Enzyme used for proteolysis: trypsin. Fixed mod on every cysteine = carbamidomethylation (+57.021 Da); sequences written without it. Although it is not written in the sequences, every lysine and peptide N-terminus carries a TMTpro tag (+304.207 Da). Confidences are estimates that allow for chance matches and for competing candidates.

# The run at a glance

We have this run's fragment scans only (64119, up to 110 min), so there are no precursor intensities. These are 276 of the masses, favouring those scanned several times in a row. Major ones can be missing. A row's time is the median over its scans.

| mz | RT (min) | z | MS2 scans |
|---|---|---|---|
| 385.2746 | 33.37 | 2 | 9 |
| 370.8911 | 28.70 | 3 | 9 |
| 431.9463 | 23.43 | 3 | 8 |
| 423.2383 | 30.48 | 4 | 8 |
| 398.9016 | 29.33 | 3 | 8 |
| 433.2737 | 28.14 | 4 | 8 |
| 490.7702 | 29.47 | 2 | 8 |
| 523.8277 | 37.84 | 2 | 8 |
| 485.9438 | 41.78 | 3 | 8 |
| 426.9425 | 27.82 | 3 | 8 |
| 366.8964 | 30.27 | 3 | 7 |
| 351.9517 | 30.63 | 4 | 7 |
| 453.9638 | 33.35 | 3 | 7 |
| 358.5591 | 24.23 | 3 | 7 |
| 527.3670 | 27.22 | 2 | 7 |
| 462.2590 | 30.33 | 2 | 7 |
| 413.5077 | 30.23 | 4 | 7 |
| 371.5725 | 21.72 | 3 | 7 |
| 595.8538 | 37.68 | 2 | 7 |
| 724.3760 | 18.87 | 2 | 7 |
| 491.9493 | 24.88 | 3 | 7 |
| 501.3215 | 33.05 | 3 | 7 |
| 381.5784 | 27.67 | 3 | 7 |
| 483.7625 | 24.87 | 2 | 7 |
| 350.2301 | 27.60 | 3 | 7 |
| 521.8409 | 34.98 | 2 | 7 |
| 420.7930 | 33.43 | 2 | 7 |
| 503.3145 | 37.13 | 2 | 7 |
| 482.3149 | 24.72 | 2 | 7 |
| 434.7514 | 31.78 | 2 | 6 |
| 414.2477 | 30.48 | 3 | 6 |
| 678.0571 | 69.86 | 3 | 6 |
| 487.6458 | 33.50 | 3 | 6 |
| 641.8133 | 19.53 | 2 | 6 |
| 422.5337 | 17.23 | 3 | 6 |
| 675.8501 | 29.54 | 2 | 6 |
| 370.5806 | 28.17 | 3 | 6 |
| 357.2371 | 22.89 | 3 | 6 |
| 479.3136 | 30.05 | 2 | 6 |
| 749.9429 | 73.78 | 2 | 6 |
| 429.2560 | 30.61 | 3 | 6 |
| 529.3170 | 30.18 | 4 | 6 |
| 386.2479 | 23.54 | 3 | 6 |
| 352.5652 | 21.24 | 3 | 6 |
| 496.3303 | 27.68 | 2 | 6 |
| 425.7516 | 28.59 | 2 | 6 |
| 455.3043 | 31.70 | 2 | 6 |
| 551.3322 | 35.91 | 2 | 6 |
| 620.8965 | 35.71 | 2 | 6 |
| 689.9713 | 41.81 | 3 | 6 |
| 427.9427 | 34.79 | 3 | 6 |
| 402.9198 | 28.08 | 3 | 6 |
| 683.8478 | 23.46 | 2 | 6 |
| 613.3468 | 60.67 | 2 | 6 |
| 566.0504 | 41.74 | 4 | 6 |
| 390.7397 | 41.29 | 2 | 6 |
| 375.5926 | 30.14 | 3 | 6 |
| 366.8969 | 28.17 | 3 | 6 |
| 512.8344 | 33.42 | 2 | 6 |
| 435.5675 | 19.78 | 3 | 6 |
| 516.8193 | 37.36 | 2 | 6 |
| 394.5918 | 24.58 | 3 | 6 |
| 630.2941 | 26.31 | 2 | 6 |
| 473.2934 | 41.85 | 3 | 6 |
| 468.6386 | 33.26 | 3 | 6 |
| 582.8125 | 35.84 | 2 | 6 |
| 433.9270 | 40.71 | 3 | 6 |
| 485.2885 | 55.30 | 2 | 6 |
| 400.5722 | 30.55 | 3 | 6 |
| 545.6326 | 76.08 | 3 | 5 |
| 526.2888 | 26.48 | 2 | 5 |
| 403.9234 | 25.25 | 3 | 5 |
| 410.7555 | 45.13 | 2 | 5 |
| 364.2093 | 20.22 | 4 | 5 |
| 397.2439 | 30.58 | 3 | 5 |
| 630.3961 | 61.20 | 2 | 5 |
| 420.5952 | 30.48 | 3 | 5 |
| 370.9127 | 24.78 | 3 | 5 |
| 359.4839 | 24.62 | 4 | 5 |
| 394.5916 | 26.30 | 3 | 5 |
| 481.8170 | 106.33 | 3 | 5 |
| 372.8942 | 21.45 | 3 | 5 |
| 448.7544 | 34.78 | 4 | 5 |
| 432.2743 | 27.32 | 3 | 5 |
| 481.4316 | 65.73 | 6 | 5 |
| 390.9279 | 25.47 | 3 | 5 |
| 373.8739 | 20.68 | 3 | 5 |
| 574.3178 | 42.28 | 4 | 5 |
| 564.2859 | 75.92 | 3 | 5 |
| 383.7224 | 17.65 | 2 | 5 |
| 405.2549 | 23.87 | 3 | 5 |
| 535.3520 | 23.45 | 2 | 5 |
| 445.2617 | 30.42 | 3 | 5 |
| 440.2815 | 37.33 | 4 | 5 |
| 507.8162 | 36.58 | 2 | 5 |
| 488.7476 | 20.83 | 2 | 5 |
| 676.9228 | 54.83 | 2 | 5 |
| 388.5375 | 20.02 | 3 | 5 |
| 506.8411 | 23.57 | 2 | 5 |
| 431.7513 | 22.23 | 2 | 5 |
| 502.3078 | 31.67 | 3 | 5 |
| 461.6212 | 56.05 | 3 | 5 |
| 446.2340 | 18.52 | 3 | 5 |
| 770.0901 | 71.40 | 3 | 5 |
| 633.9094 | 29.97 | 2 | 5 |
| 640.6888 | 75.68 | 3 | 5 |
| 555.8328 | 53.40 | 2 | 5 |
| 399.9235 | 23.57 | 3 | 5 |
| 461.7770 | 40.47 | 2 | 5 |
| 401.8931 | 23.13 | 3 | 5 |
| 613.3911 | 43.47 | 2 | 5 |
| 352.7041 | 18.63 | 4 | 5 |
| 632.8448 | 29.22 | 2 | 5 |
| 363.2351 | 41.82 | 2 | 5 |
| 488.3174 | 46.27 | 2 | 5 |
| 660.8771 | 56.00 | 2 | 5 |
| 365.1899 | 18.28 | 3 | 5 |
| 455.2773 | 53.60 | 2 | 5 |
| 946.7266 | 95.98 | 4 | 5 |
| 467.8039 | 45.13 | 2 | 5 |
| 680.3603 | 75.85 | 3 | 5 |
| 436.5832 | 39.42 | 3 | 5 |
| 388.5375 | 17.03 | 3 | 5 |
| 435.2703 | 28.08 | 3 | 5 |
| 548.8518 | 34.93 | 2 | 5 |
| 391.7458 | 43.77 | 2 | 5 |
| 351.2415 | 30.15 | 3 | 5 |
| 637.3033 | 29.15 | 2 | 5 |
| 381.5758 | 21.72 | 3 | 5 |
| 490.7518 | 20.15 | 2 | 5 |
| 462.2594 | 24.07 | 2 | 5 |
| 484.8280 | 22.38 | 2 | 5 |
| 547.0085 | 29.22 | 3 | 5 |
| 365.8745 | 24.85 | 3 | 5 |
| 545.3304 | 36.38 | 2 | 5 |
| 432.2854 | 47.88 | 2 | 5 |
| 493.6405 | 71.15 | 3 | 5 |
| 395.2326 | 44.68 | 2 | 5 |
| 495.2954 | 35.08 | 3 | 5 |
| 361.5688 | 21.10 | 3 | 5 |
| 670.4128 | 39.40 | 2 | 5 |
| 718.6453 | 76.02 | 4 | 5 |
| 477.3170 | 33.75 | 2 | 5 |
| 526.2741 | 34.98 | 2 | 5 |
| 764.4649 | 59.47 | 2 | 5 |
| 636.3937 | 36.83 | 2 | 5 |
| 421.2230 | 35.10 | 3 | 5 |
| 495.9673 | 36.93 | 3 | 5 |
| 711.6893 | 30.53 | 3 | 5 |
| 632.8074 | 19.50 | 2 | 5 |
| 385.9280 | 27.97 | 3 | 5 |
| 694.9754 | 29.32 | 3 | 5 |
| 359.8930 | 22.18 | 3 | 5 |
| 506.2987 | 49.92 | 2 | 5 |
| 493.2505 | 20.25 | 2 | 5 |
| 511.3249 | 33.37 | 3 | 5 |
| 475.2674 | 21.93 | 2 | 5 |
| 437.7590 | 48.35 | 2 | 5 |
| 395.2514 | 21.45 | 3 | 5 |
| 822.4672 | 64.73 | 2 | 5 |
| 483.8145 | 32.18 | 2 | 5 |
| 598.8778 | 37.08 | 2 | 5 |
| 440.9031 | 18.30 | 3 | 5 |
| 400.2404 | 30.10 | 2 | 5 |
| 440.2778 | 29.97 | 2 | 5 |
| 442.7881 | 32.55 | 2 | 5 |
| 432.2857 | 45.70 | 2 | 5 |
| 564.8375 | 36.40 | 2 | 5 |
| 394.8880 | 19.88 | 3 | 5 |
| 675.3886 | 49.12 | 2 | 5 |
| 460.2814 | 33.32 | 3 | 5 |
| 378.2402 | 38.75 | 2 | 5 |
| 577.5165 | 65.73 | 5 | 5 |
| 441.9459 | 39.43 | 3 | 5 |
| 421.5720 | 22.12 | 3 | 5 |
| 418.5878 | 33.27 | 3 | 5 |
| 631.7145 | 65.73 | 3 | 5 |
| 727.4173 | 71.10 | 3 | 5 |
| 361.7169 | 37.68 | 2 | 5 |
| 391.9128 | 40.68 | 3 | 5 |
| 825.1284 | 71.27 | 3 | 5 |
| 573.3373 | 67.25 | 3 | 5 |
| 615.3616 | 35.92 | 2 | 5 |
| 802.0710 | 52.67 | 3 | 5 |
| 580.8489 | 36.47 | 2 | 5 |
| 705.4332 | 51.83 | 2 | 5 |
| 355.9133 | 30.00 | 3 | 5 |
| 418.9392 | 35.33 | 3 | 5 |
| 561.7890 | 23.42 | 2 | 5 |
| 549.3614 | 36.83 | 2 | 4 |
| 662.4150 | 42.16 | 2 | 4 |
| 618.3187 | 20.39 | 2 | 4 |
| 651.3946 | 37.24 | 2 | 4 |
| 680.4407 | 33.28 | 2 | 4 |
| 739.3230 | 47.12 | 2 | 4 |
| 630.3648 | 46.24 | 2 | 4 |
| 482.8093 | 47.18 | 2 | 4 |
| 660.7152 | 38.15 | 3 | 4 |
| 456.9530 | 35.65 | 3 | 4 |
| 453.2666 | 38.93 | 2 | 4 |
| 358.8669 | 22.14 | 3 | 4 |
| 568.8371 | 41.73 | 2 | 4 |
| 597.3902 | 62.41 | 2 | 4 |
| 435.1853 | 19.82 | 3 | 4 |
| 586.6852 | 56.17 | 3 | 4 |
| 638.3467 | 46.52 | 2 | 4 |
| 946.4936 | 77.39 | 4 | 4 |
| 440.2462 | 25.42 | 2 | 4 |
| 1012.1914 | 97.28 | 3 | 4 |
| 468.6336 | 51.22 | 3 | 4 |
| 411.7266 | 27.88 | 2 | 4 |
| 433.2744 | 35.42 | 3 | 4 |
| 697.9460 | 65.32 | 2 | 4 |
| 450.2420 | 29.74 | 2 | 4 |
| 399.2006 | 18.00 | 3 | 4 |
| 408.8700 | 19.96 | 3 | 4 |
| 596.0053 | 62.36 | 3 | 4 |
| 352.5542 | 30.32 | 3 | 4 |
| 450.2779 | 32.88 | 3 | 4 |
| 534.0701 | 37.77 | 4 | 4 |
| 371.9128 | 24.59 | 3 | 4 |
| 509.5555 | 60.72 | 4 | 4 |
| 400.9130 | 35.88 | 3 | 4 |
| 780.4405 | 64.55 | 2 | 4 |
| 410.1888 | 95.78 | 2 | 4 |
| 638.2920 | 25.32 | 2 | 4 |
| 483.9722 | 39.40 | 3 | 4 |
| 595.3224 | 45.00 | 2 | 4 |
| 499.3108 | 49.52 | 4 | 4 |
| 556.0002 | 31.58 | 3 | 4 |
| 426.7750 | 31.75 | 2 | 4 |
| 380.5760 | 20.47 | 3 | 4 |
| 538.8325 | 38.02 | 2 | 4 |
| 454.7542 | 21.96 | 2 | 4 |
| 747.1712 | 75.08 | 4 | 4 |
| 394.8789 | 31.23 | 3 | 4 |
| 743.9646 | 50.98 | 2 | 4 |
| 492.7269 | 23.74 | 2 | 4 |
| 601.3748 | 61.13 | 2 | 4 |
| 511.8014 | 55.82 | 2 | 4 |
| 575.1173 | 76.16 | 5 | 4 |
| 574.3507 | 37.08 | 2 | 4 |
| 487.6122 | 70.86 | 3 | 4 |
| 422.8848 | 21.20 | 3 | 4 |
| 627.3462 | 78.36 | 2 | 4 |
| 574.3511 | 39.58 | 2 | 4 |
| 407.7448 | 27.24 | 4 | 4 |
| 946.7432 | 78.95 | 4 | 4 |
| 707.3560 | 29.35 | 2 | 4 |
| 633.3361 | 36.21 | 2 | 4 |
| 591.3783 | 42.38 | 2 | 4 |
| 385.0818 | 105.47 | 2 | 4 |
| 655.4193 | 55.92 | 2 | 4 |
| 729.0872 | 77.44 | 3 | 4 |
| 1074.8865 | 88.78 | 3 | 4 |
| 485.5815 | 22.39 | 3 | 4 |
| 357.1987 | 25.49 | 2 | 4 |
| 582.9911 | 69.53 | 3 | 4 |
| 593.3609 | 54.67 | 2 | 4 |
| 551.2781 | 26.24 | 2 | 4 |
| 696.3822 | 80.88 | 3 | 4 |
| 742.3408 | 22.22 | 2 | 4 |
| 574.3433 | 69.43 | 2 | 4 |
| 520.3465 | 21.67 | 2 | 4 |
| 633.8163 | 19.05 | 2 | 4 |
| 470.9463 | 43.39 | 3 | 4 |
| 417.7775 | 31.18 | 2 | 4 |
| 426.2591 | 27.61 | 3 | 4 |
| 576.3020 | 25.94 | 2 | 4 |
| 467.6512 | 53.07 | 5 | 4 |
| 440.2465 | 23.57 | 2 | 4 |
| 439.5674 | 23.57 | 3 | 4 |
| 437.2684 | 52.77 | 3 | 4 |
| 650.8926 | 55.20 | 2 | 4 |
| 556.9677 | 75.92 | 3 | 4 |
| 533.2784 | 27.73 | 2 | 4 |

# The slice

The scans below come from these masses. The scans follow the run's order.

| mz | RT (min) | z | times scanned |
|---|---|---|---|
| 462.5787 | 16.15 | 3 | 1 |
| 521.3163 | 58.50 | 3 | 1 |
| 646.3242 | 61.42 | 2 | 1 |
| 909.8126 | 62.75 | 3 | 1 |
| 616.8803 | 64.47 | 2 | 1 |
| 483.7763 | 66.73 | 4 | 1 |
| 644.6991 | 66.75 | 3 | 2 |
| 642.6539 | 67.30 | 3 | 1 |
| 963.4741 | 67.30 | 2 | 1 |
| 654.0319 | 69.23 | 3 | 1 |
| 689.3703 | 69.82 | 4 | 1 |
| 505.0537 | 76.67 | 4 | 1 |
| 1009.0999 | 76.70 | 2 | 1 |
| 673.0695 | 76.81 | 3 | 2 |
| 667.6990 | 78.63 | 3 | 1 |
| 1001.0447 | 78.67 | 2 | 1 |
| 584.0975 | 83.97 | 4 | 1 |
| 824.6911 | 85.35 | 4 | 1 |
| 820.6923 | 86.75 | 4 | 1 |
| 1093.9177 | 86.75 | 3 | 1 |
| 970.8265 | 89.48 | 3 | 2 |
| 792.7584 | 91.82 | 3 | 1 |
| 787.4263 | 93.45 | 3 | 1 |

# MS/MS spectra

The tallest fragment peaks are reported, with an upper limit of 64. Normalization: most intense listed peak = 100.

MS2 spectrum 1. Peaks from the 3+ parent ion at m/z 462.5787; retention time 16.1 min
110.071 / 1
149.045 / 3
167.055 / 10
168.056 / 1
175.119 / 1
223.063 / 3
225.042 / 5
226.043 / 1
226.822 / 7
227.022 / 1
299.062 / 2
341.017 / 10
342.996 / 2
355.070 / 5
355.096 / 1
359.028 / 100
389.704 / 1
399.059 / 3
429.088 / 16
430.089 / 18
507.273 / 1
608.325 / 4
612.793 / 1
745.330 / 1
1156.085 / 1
Peptide call: SDRDPQHAR (0.90)
Assignments: 110.07: imm(H) | 175.12: y1 | 389.70: b4++ | 507.27: b2 | 608.33: y5

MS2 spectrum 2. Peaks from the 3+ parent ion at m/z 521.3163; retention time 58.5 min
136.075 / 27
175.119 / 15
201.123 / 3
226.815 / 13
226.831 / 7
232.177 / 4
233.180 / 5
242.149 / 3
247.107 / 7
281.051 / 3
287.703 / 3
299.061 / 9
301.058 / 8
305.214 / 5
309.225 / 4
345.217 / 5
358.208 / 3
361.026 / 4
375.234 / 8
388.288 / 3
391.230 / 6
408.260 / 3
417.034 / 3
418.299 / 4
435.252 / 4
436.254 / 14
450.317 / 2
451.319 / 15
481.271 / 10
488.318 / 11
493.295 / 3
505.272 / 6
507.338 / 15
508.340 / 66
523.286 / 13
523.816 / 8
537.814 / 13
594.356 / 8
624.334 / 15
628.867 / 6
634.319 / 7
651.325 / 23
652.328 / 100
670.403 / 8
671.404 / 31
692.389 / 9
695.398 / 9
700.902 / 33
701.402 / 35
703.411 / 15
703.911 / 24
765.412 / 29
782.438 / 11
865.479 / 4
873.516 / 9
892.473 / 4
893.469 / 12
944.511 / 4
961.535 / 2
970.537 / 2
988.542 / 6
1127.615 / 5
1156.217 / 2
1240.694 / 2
Peptide call: IRDSANIISIR (0.99)
Assignments: 175.12: y1 | 287.70: b2++ | 305.21: whole tag | 345.22: b3++ | 358.21: y3-NH3 | 375.23: y3 | 418.30: b1 | 481.27: b6++ | 488.32: y4 | 537.81: b7++ | 594.36: b8++ | 628.87: b9-H2O++ | 873.52: y8 | 944.51: b6-NH3 | 961.54: b6 | 970.54: y9-H2O | 988.54: y9 | 1127.62: y10-NH3

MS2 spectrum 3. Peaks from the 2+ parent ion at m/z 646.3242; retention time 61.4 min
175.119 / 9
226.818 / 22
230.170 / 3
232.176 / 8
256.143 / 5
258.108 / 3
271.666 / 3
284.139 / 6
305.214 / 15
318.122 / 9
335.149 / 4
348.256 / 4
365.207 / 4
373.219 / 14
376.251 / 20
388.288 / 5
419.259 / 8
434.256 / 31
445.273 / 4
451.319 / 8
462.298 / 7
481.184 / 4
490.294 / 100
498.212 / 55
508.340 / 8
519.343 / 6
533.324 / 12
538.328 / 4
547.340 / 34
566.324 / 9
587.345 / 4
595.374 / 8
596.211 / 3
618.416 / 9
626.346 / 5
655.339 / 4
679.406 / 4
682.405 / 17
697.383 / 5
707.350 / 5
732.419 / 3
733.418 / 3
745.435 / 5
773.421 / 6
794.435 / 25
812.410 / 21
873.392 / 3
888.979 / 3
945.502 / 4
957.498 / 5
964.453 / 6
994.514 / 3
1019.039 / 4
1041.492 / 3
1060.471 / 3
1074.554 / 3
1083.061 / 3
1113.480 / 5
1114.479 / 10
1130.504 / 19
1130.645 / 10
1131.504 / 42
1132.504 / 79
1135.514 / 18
Peptide call: NFLDYCR (0.99)
Assignments: 175.12: y1 | 305.21: whole tag | 318.12: y2-NH3 | 335.15: y2 | 419.26: b1 | 481.18: y3-NH3 | 498.21: y3 | 538.33: a2 | 566.32: b2 | 596.21: y4-NH3 | 679.41: b3 | 794.44: b4 | 873.39: y6 | 957.50: b5

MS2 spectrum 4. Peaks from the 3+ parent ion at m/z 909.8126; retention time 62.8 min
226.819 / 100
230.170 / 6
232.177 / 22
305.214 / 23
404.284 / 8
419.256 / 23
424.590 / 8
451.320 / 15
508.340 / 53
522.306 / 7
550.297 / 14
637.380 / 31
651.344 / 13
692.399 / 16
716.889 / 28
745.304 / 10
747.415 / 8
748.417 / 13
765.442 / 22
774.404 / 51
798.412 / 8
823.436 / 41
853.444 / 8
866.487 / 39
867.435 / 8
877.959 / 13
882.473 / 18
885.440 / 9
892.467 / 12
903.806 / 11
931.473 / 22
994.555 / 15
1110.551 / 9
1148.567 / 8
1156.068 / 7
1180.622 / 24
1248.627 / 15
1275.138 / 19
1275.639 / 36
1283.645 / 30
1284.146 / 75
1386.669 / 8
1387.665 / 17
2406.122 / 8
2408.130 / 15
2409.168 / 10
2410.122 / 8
Peptide call: NMTFSKDDWQTQEGK (0.99)
Assignments: 305.21: whole tag | 419.26: b1 | 451.32: y1 | 508.34: y2 | 522.31: a2 | 550.30: b2 | 637.38: y3 | 651.34: b3 | 716.89: b7++ | 748.42: y4-NH3 | 765.44: y4 | 774.40: b8++ | 798.41: b4 | 866.49: y5 | 867.44: b9++ | 885.44: b5 | 903.81: precursor-H2O+++ | 931.47: b10++ | 994.56: y6 | 1110.55: b13++ | 1180.62: y7

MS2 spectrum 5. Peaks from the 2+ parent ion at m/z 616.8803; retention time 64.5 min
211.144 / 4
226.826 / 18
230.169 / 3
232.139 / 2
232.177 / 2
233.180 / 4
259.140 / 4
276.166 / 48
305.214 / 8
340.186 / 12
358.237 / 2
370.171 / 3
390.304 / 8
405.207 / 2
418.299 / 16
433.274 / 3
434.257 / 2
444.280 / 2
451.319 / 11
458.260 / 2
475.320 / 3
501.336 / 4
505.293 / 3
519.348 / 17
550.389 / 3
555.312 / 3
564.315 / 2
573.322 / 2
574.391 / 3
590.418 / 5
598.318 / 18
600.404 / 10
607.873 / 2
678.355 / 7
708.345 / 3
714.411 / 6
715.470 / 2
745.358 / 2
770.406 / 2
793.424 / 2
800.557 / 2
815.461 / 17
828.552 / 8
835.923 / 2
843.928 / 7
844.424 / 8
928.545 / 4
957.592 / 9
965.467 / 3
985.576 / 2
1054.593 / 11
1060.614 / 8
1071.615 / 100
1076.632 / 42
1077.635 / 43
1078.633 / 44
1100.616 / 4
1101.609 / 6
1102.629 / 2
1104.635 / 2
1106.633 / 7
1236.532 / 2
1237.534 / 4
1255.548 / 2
Peptide call: LTVPLETR (0.99)
Assignments: 259.14: y2-NH3 | 276.17: y2 | 305.21: whole tag | 340.19: internal PLE | 390.30: a1 | 405.21: y3 | 418.30: b1 | 501.34: b2-H2O | 519.35: b2 | 590.42: a3 | 598.32: y5-NH3 | 600.40: b3-H2O | 607.87: precursor-H2O++ | 714.41: y6 | 715.47: b4 | 800.56: a5 | 815.46: y7 | 828.55: b5 | 957.59: b6

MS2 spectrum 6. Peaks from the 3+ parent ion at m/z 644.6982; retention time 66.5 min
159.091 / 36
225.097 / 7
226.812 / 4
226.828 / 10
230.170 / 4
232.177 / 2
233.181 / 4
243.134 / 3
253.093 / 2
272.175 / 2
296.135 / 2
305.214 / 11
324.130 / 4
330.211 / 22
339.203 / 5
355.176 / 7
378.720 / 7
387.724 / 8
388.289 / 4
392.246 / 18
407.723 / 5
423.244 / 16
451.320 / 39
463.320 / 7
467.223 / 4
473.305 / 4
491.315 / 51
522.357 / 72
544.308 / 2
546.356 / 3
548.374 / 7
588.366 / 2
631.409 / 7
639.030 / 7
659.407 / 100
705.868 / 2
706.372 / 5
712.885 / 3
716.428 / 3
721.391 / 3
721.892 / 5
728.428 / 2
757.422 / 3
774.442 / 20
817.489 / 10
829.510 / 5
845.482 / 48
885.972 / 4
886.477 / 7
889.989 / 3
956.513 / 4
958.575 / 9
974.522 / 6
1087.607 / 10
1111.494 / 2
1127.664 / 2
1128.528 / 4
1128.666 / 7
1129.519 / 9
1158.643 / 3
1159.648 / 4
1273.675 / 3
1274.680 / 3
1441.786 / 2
Peptide call: SVPAWLEADHAK (0.99)
Assignments: 159.09: imm(W) | 225.10: internal DH-CO | 243.13: internal LE | 253.09: internal DH | 305.21: whole tag | 324.13: internal ADH | 330.21: y3++ | 355.18: internal PAW | 378.72: y4-H2O++ | 387.72: y4++ | 392.25: b1 | 423.24: y5++ | 451.32: y1 | 463.32: a2 | 473.31: b2-H2O | 491.32: b2 | 522.36: y2 | 544.31: y7++ | 588.37: b3 | 631.41: a4 | 639.03: precursor-NH3+++ | 659.41: b4 | 705.87: b10++ | 712.89: y10-NH3++ | 721.39: y10++ | 721.89: y10++ isotope | 757.42: y4-NH3 | 774.44: y4 | 817.49: a5 | 845.48: b5 | 956.51: y6-H2O | 958.58: b6 | 974.52: y6 | 1087.61: b7 | 1158.64: b8 | 1159.65: b8 isotope | 1273.68: b9 | 1274.68: b9 isotope | 1441.79: y10

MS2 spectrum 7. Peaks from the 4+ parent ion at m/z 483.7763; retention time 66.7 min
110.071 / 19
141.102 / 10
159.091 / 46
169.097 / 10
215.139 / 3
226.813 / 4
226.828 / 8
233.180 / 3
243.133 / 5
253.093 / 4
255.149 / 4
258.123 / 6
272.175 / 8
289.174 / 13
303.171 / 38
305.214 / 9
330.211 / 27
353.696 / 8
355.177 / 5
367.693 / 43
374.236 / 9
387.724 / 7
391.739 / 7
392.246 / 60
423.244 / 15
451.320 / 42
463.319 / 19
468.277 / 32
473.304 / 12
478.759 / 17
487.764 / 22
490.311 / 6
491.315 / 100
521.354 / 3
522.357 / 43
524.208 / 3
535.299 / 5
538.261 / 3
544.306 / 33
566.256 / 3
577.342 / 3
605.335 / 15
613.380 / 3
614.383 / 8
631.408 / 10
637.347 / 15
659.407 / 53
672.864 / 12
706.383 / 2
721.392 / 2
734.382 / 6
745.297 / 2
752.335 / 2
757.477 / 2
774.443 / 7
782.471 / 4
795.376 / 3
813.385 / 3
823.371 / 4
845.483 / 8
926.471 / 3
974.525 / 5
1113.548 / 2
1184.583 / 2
Same neutral mass as scan 6, in a different charge state and at about the same time. Recurring here: that scan's y2, y3++, y4, y4++, y5++, y6, y7++ and y10++.
Peptide call: SVPAWLEADHAK (0.99)
Assignments: 110.07: imm(H) | 141.10: internal PA-CO | 159.09: imm(W) | 169.10: internal PA | 215.14: internal LE-CO | 243.13: internal LE | 253.09: internal DH | 258.12: internal AW | 305.21: whole tag | 330.21: y3++ | 355.18: internal PAW | 387.72: y4++ | 392.25: b1 | 423.24: y5++ | 451.32: y1 | 463.32: a2 | 473.30: b2-H2O | 478.76: y6-H2O++ | 487.76: y6++ | 491.32: b2 | 522.36: y2 | 535.30: y7-H2O++ | 544.31: y7++ | 631.41: a4 | 637.35: y8++ | 659.41: b4 | 672.86: y9++ | 721.39: y10++ | 774.44: y4 | 845.48: b5 | 974.53: y6

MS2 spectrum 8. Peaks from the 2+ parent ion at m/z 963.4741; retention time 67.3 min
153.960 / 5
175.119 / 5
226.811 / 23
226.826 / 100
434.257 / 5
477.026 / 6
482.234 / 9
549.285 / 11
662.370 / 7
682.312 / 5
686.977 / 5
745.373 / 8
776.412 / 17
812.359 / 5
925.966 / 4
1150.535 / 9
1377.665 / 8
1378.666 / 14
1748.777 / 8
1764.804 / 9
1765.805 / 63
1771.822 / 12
Peptide call: EDLNPIEEAEGYSR (0.99)
Assignments: 175.12: y1 | 434.26: b1 | 482.23: y4 | 549.29: b2 | 662.37: b3 | 682.31: y6 | 776.41: b4 | 1150.54: y10 | 1377.67: y12 | 1378.67: y12 isotope

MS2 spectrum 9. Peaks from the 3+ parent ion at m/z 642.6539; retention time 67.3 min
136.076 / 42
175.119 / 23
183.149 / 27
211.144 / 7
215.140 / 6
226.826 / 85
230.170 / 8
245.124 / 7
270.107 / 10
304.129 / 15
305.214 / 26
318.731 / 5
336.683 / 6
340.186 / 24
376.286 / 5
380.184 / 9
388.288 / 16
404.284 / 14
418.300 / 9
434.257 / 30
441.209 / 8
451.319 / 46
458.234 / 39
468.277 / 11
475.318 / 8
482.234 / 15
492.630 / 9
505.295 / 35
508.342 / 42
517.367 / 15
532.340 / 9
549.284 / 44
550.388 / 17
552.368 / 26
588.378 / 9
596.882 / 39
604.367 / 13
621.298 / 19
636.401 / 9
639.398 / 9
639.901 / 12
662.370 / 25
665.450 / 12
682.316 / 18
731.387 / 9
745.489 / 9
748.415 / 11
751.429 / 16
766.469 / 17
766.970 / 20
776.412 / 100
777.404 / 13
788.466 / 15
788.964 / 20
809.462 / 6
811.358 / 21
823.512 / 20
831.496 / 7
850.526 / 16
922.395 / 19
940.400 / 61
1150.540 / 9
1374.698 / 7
The same neutral mass as scan 8, at another charge and at about the same time. The peaks in common include that scan's b1, b2, b3, b4, y1, y4, y6 and y10.
Peptide call: EDLNPIEEAEGYSR (0.99)
Assignments: 136.08: imm(Y) | 175.12: y1 | 245.12: y2-NH3 | 305.21: whole tag | 340.19: internal PIE | 434.26: b1 | 482.23: y4 | 549.28: b2 | 662.37: b3 | 682.32: y6 | 748.42: a4 | 776.41: b4 | 811.36: y7 | 922.40: y8-H2O | 940.40: y8 | 1150.54: y10

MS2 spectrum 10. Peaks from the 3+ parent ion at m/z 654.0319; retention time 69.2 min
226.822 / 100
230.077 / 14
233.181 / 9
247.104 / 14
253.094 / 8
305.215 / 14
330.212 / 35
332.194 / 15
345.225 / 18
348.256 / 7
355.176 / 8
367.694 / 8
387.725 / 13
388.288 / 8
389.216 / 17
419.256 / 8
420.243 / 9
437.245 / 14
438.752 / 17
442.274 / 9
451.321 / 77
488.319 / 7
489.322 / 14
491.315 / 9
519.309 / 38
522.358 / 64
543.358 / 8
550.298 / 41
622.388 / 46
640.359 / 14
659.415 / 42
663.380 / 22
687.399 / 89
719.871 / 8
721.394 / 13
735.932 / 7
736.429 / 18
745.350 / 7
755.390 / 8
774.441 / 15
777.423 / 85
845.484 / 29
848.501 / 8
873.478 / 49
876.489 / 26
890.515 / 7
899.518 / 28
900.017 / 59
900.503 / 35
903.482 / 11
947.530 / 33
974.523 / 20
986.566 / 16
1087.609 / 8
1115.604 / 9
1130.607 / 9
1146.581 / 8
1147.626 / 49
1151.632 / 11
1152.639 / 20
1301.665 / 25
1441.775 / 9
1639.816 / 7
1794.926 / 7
Relative to scan 7, this peptide measures about 28.00 Da heavier. Shared peaks include scan 7's y1, y2, y3++, y4, y4++, y6 and y10++. Shifted by that mass: that scan's b1 to 420.24, b2 to 519.31, b4 to 687.40, b5 to 873.48.
Peptide call: S(fo)VPAWLEADHAK (0.90)
Assignments: 253.09: internal DH | 305.22: whole tag | 330.21: y3++ | 355.18: internal PAW | 387.73: y4++ | 420.24: b1 | 451.32: y1 | 491.32: a2 | 519.31: b2 | 522.36: y2 | 659.42: y3 | 687.40: b4 | 719.87: b10++ | 721.39: y10++ | 755.39: b11++ | 774.44: y4 | 845.48: y5 | 873.48: b5 | 974.52: y6 | 986.57: b6 | 1087.61: y7 | 1115.60: b7 | 1301.67: b9 | 1441.78: y10

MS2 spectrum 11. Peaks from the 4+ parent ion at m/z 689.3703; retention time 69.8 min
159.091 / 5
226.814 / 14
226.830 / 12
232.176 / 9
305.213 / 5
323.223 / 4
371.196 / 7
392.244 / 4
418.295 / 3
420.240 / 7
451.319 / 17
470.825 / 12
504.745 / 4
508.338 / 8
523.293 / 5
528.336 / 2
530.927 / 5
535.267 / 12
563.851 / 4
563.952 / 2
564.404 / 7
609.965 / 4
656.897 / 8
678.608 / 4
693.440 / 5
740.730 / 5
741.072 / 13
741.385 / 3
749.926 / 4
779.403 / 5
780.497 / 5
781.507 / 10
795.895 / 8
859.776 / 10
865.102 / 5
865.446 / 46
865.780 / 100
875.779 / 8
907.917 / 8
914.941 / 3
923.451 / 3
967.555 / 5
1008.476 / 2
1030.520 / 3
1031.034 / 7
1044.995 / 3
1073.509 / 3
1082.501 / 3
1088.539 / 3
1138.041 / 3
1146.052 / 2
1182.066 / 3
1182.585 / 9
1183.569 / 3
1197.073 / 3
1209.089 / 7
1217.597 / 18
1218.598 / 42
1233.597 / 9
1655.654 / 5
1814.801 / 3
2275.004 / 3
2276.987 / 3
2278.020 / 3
Peptide call: DDTTRDTFWWADKGK (0.99)
Assignments: 159.09: imm(W) | 305.21: whole tag | 392.24: a1 | 420.24: b1 | 451.32: y1 | 470.83: y3++ | 504.75: b6++ | 508.34: y2 | 528.34: y4++ | 535.27: b2 | 563.85: y5++ | 656.90: y6++ | 740.73: y13+++ | 749.93: y7++ | 907.92: b12++ | 1008.48: b6 | 1814.80: b12

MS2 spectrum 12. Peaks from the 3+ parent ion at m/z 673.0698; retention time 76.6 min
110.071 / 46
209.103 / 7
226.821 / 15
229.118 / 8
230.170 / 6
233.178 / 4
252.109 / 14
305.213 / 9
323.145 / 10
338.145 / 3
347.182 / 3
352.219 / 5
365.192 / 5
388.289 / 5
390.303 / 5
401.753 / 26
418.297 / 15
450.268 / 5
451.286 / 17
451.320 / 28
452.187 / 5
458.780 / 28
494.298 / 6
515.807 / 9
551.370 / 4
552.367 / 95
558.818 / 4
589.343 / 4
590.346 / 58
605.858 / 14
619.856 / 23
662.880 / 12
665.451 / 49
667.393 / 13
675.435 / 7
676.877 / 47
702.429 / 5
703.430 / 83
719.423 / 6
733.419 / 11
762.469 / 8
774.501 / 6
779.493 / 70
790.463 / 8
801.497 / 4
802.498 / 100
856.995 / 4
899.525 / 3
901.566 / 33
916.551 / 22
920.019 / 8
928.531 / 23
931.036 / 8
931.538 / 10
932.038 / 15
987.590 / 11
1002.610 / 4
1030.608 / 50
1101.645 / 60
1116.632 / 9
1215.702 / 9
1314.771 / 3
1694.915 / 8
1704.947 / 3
Peptide call: LGDIVVEAHNITK (0.99)
Assignments: 110.07: imm(H) | 209.10: internal AH | 229.12: internal DI | 252.11: internal HN | 305.21: whole tag | 323.15: internal AHN | 338.15: internal EAH | 365.19: internal HNI | 390.30: a1 | 418.30: b1 | 450.27: y5-NH3++ | 451.32: y1 | 452.19: internal EAHN | 458.78: y5++ | 494.30: y6++ | 552.37: y2 | 558.82: y7++ | 590.35: b3 | 619.86: b9++ | 665.45: y3 | 667.39: precursor-NH3+++ | 675.44: a4 | 676.88: b10++ | 703.43: b4 | 733.42: b11++ | 762.47: y4-NH3 | 774.50: a5 | 779.49: y4 | 802.50: b5 | 899.53: y5-NH3 | 901.57: b6 | 916.55: y5 | 987.59: y6 | 1002.61: a7 | 1030.61: b7 | 1101.65: b8 | 1116.63: y7 | 1215.70: y8 | 1314.77: y9

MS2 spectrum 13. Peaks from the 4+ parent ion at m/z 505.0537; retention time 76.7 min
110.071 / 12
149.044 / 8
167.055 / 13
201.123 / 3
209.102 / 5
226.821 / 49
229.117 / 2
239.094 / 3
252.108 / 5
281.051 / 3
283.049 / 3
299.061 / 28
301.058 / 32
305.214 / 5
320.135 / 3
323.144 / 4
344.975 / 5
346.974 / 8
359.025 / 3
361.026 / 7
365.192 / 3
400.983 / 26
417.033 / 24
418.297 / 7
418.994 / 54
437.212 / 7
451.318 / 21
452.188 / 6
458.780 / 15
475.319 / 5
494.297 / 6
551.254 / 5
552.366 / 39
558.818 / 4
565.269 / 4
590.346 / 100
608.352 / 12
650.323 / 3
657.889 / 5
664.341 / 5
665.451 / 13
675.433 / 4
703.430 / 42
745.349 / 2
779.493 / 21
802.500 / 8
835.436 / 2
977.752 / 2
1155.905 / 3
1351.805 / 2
The same neutral mass as scan 12, at another charge and at about the same time. Shared peaks include scan 12's b5, y1, y2, y3, y4, y5++, y6++ and y7++.
Peptide call: LGDIVVEAHNITK (0.99)
Assignments: 110.07: imm(H) | 201.12: internal DI-CO | 209.10: internal AH | 229.12: internal DI | 252.11: internal HN | 305.21: whole tag | 323.14: internal AHN | 365.19: internal HNI | 418.30: b1 | 437.21: internal VEAH | 451.32: y1 | 452.19: internal EAHN | 458.78: y5++ | 475.32: b2 | 494.30: y6++ | 552.37: y2 | 558.82: y7++ | 590.35: b3 | 608.35: y8++ | 657.89: y9++ | 665.45: y3 | 675.43: a4 | 703.43: b4 | 779.49: y4 | 802.50: b5

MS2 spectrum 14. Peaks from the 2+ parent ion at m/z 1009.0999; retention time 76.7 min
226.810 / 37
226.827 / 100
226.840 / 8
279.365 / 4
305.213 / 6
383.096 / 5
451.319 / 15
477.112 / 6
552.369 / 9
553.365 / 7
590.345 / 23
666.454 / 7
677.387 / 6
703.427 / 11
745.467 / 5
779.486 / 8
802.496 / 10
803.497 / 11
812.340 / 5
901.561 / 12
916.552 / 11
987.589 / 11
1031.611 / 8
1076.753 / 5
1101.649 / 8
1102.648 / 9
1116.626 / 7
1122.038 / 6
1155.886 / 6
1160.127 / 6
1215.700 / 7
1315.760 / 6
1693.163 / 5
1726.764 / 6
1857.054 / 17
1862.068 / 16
The same neutral mass as scan 13, at another charge and at about the same time. Recurring here: that scan's b3, b4, b5, y1, y2 and y4.
Peptide call: LGDIVVEAHNITK (0.99)
Assignments: 305.21: whole tag | 451.32: y1 | 552.37: y2 | 590.35: b3 | 703.43: b4 | 779.49: y4 | 802.50: b5 | 901.56: b6 | 916.55: y5 | 987.59: y6 | 1101.65: b8 | 1102.65: b8 isotope | 1116.63: y7 | 1215.70: y8

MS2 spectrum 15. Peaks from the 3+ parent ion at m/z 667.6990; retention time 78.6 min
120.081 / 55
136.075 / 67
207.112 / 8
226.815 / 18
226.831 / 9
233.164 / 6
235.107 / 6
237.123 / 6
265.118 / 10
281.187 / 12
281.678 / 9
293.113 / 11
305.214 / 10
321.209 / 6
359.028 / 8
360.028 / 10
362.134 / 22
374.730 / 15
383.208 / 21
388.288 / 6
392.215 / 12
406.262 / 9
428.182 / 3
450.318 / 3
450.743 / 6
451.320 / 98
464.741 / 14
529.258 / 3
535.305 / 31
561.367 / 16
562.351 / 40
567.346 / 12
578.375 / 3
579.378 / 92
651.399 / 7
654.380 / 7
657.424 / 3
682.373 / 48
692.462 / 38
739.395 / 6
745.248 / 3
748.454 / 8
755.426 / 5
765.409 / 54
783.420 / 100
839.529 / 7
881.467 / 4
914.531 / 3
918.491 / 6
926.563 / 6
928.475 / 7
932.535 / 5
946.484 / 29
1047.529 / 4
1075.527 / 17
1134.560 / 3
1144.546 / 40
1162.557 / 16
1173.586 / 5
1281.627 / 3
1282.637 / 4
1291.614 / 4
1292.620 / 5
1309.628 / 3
Peptide call: TEFTYESFIQK (0.99)
Assignments: 120.08: imm(F) | 136.08: imm(Y) | 207.11: internal SF-CO | 235.11: internal SF | 237.12: internal TY-CO | 265.12: internal TY | 281.68: y2-NH3++ | 293.11: internal YE | 305.21: whole tag | 406.26: b1 | 451.32: y1 | 535.31: b2 | 561.37: y2-H2O | 562.35: y2-NH3 | 579.38: y2 | 654.38: a3 | 682.37: b3 | 692.46: y3 | 755.43: a4 | 765.41: b4-H2O | 783.42: b4 | 839.53: y4 | 918.49: a5 | 926.56: y5 | 928.48: b5-H2O | 946.48: b5 | 1047.53: a6 | 1075.53: b6 | 1134.56: a7 | 1144.55: b7-H2O | 1162.56: b7 | 1281.63: a8 | 1282.64: a8 isotope | 1291.61: b8-H2O | 1292.62: b8-H2O isotope | 1309.63: b8

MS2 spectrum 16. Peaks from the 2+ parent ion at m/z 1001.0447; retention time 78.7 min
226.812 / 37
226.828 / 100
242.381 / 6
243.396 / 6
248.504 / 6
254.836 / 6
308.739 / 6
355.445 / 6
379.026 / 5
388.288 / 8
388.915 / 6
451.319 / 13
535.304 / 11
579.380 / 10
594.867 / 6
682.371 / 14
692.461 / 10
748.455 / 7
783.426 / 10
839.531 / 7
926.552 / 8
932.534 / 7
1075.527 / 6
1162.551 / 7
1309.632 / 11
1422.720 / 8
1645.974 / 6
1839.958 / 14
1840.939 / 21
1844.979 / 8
The same neutral mass as scan 15, at another charge and at about the same time. The peaks in common include scan 15's b6, b7, b8, y1, y2, y3, y4 and y5.
Peptide call: TEFTYESFIQK (0.99)
Assignments: 451.32: y1 | 535.30: b2 | 579.38: y2 | 682.37: b3 | 692.46: y3 | 783.43: b4 | 839.53: y4 | 926.55: y5 | 1075.53: b6 | 1162.55: b7 | 1309.63: b8 | 1422.72: b9

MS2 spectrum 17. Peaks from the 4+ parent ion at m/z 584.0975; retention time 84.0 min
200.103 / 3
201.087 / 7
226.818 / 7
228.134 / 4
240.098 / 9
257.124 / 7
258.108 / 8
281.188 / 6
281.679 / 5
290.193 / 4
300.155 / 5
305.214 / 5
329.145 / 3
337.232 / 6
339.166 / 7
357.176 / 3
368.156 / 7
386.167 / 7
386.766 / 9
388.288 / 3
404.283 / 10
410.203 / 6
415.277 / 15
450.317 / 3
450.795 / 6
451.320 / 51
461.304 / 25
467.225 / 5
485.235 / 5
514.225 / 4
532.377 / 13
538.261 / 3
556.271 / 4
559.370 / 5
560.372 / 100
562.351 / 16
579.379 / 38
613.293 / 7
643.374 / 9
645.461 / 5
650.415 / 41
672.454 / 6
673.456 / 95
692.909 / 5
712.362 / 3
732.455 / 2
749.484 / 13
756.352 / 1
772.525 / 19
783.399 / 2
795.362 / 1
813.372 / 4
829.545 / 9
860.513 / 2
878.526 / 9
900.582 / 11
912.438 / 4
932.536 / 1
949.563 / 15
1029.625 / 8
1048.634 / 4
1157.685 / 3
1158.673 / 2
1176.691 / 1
Peptide call: VGVIVGAEQQVAEVAQK (0.99)
Assignments: 200.10: internal AQ | 201.09: internal AE | 228.13: internal QV | 240.10: internal EQ-H2O | 257.12: internal QQ | 258.11: internal EQ | 281.68: y2-NH3++ | 290.19: y2++ | 300.16: internal VAE | 305.21: whole tag | 329.15: internal AEQ | 357.18: internal VGAE | 368.16: internal EQQ-H2O | 386.17: internal EQQ | 404.28: b1 | 451.32: y1 | 461.30: b2 | 485.24: internal EQQV | 532.38: a3 | 560.37: b3 | 562.35: y2-NH3 | 579.38: y2 | 645.46: a4 | 650.42: y3 | 673.46: b4 | 732.46: y4-NH3 | 749.48: y4 | 772.53: b5 | 829.55: b6 | 860.51: y5-H2O | 878.53: y5 | 900.58: b7 | 932.54: y6-NH3 | 949.56: y6 | 1029.63: b8 | 1048.63: y7 | 1157.69: b9 | 1158.67: y8-H2O | 1176.69: y8

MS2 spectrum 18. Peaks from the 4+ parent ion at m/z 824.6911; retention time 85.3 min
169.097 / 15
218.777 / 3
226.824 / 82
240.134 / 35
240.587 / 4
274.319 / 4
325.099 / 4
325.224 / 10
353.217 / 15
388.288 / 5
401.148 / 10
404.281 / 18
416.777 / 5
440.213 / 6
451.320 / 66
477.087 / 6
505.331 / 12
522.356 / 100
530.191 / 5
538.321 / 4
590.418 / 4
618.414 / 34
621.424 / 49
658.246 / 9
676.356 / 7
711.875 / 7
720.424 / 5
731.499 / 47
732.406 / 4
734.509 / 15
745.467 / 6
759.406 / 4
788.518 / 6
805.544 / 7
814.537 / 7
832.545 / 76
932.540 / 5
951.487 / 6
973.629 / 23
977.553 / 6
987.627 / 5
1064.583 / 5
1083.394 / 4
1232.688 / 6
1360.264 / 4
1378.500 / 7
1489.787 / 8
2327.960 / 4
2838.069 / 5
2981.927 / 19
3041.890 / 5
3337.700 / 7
Peptide call: VTILTPGMDEQGNM(ox)SEEGIPAALVAK (0.98)
Assignments: 169.10: internal PA | 240.13: internal PAA | 353.22: internal IPAA | 401.15: internal PGMD | 404.28: b1 | 451.32: y1 | 505.33: b2 | 522.36: y2 | 530.19: internal PGMDE | 590.42: a3 | 618.41: b3 | 621.42: y3 | 658.25: internal PGMDEQ | 731.50: b4 | 734.51: y4 | 788.52: y5-NH3 | 805.54: y5 | 814.54: b5-H2O | 832.55: b5 | 973.63: y7 | 1232.69: b9 | 1489.79: b11

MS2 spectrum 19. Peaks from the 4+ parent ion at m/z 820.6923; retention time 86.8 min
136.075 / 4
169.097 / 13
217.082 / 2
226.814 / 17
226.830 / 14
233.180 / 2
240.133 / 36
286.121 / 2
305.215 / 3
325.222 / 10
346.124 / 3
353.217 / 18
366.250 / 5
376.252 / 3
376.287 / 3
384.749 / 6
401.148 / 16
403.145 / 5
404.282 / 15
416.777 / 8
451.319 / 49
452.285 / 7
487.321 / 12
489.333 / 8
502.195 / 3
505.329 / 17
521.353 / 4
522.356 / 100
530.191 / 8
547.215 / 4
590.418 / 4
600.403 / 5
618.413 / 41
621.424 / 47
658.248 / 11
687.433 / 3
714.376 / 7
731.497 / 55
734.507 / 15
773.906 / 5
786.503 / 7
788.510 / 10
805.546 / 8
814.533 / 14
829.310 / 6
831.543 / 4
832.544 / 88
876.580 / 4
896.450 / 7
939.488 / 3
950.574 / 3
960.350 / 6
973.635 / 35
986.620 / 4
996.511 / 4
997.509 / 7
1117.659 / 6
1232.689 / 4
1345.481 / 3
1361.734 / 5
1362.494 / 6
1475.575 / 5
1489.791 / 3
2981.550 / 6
Compared with scan 18, this peptide measures about 16.00 Da lighter. The peaks in common include that scan's b9, b11, y1, y2, y3, y4, y5 and y7.
Peptide call: VTILTPGMDEQGNMSEEGIPAALVAK (0.99)
Assignments: 169.10: internal PA | 217.08: internal SE | 240.13: internal PAA | 286.12: internal PGM | 305.22: whole tag | 346.12: internal SEE | 353.22: internal IPAA | 376.29: a1 | 401.15: internal PGMD | 403.15: internal SEEG | 404.28: b1 | 451.32: y1 | 452.29: internal PAALV | 487.32: y7++ | 505.33: b2 | 522.36: y2 | 530.19: internal PGMDE | 590.42: a3 | 600.40: b3-H2O | 618.41: b3 | 621.42: y3 | 658.25: internal PGMDEQ | 731.50: b4 | 734.51: y4 | 805.55: y5 | 814.53: b5-H2O | 832.54: b5 | 876.58: y6 | 973.64: y7 | 986.62: b7 | 1117.66: b8 | 1232.69: b9 | 1361.73: b10 | 1489.79: b11

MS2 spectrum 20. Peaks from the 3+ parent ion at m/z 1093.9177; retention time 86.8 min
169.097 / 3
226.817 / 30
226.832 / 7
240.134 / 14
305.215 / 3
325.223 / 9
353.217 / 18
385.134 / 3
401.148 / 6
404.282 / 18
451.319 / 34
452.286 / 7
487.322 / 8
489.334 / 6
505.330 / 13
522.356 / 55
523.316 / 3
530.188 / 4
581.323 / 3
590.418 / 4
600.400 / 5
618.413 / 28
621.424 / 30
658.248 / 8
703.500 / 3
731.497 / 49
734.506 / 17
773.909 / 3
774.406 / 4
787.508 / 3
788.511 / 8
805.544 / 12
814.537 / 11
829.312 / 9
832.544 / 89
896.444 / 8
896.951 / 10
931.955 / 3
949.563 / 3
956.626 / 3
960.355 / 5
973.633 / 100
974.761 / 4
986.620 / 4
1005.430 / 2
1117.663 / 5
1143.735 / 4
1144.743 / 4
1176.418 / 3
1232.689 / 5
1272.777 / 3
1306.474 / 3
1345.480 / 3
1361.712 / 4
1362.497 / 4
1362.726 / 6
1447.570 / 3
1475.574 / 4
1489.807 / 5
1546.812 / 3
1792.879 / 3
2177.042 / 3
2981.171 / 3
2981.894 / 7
The same neutral mass as scan 19, at another charge and at about the same time. Shared peaks include scan 19's b9, y1, y2, y3, y4, y5, y7 and y7++.
Peptide call: VTILTPGMDEQGNMSEEGIPAALVAK (0.99)
Assignments: 169.10: internal PA | 240.13: internal PAA | 305.22: whole tag | 353.22: internal IPAA | 401.15: internal PGMD | 404.28: b1 | 451.32: y1 | 452.29: internal PAALV | 487.32: y7++ | 505.33: b2 | 522.36: y2 | 530.19: internal PGMDE | 590.42: a3 | 600.40: b3-H2O | 618.41: b3 | 621.42: y3 | 658.25: internal PGMDEQ | 703.50: a4 | 731.50: b4 | 734.51: y4 | 788.51: y5-NH3 | 805.54: y5 | 814.54: b5-H2O | 832.54: b5 | 973.63: y7 | 986.62: b7 | 1117.66: b8 | 1143.74: y9 | 1144.74: y9 isotope | 1232.69: b9 | 1272.78: y10 | 1546.81: b12

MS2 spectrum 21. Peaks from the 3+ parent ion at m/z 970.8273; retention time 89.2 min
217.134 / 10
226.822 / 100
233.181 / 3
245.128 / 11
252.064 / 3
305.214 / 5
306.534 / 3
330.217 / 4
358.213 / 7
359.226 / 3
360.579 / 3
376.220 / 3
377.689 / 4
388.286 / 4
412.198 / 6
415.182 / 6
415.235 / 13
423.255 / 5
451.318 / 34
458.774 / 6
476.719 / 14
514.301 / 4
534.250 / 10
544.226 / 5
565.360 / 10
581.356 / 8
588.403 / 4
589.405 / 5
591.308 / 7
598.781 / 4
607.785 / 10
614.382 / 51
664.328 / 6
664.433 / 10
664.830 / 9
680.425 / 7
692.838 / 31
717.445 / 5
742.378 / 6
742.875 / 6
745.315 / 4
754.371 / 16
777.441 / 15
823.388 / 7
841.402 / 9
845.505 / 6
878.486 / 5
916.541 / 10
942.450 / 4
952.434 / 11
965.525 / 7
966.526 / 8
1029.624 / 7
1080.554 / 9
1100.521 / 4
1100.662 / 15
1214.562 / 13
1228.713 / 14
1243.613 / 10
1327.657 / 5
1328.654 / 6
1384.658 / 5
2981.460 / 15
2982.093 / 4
Peptide call: N(deam)GNYSEPFLGVLAYDSTYYK (0.90); alternatively NGN(deam)YSEPFLGVLAYDSTYYK (0.10)
Assignments for the first candidate: 305.21: whole tag | 358.21: internal PFL | 415.24: internal PFLG | 451.32: y1 | 514.30: internal PFLGV | 591.31: b3 | 614.38: y2 | 754.37: b4 | 777.44: y3 | 823.39: b5-H2O | 841.40: b5 | 878.49: y4 | 952.43: b6-H2O | 965.53: y5 | 966.53: y5 isotope | 1080.55: y6 | 1214.56: b8 | 1243.61: y7 | 1327.66: b9 | 1328.65: b9 isotope | 1384.66: b10

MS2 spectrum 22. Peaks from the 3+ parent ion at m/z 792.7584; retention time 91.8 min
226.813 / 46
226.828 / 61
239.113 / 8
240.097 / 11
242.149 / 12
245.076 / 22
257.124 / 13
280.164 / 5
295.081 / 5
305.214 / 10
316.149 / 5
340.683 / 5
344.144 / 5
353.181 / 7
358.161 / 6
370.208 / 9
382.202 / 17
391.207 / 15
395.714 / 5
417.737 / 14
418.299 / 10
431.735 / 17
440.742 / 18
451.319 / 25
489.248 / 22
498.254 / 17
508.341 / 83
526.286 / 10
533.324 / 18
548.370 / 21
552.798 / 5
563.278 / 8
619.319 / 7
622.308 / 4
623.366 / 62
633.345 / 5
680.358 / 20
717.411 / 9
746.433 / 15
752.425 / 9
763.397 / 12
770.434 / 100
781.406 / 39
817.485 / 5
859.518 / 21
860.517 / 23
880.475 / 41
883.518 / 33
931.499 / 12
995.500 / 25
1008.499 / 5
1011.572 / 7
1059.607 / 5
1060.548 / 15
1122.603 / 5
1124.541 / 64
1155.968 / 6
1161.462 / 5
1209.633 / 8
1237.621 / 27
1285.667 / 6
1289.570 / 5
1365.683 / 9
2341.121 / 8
Peptide call: LDM(ox)TVDELQQIFDGK (0.99)
Assignments: 242.15: internal LQ | 245.08: internal DE | 257.12: internal QQ | 305.21: whole tag | 316.15: internal TVD | 344.14: internal VDE | 358.16: internal DEL | 370.21: internal LQQ | 418.30: b1 | 451.32: y1 | 508.34: y2 | 533.32: b2 | 623.37: y3 | 680.36: b3 | 717.41: b4-CH4SO | 752.43: y4-H2O | 763.40: b4-H2O | 770.43: y4 | 781.41: b4 | 880.48: b5 | 883.52: y5 | 931.50: b6-CH4SO | 995.50: b6 | 1011.57: y6 | 1060.55: b7-CH4SO | 1122.60: y7-NH3 | 1124.54: b7 | 1209.63: a8 | 1237.62: b8 | 1365.68: b9

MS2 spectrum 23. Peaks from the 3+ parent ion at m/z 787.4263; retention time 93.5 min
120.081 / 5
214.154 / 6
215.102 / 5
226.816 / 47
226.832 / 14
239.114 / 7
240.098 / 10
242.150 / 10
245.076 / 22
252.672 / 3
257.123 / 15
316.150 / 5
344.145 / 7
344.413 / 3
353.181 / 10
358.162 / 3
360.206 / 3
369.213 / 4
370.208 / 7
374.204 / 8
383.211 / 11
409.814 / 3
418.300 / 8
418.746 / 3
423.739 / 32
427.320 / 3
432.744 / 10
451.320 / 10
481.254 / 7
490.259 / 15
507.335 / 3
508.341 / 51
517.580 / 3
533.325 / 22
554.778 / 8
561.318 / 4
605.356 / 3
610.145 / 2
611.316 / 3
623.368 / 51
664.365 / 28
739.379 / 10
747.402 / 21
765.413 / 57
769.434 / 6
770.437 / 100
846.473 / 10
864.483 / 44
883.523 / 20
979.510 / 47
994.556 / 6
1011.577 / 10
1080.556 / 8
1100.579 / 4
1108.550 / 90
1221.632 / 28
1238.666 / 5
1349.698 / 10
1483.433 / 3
Relative to scan 22, the neutral mass is about 16.00 Da lighter. Shared peaks include that scan's b1, b2, y1, y2, y3, y4, y5 and y6. Shifted by that mass: that scan's b3 to 664.37, b4 to 765.41, b5 to 864.48, b6 to 979.51, b7 to 1108.55.
Peptide call: LDMTVDELQQIFDGK (0.99)
Assignments: 120.08: imm(F) | 214.15: internal LQ-CO | 215.10: internal VD | 242.15: internal LQ | 245.08: internal DE | 257.12: internal QQ | 316.15: internal TVD | 344.15: internal VDE | 358.16: internal DEL | 370.21: internal LQQ | 418.30: b1 | 451.32: y1 | 508.34: y2 | 533.33: b2 | 561.32: y7-H2O++ | 605.36: y3-H2O | 623.37: y3 | 664.37: b3 | 747.40: b4-H2O | 765.41: b4 | 770.44: y4 | 846.47: b5-H2O | 864.48: b5 | 883.52: y5 | 979.51: b6 | 994.56: y6-NH3 | 1011.58: y6 | 1080.56: a7 | 1108.55: b7 | 1221.63: b8 | 1349.70: b9

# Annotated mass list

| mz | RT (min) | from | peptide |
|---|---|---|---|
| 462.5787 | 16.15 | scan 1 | SDRDPQHAR |
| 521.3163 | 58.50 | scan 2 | IRDSANIISIR |
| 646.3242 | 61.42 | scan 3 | NFLDYCR |
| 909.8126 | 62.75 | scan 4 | NMTFSKDDWQTQEGK |
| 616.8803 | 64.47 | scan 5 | LTVPLETR |
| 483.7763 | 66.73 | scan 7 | SVPAWLEADHAK |
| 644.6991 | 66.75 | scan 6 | SVPAWLEADHAK |
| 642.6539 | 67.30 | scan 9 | EDLNPIEEAEGYSR |
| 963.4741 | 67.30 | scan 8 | EDLNPIEEAEGYSR |
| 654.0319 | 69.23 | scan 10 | S(fo)VPAWLEADHAK |
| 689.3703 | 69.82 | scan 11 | DDTTRDTFWWADKGK |
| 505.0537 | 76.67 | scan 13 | LGDIVVEAHNITK |
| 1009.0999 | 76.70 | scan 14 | LGDIVVEAHNITK |
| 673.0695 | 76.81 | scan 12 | LGDIVVEAHNITK |
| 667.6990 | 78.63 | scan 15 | TEFTYESFIQK |
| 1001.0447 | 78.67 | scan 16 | TEFTYESFIQK |
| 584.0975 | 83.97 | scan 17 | VGVIVGAEQQVAEVAQK |
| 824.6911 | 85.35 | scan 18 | VTILTPGMDEQGNM(ox)SEEGIPAALVAK |
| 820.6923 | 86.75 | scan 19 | VTILTPGMDEQGNMSEEGIPAALVAK |
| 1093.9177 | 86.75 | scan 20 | VTILTPGMDEQGNMSEEGIPAALVAK |
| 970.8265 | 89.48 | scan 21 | N(deam)GNYSEPFLGVLAYDSTYYK (site uncertain) |
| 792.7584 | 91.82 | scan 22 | LDM(ox)TVDELQQIFDGK |
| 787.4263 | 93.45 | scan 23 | LDMTVDELQQIFDGK |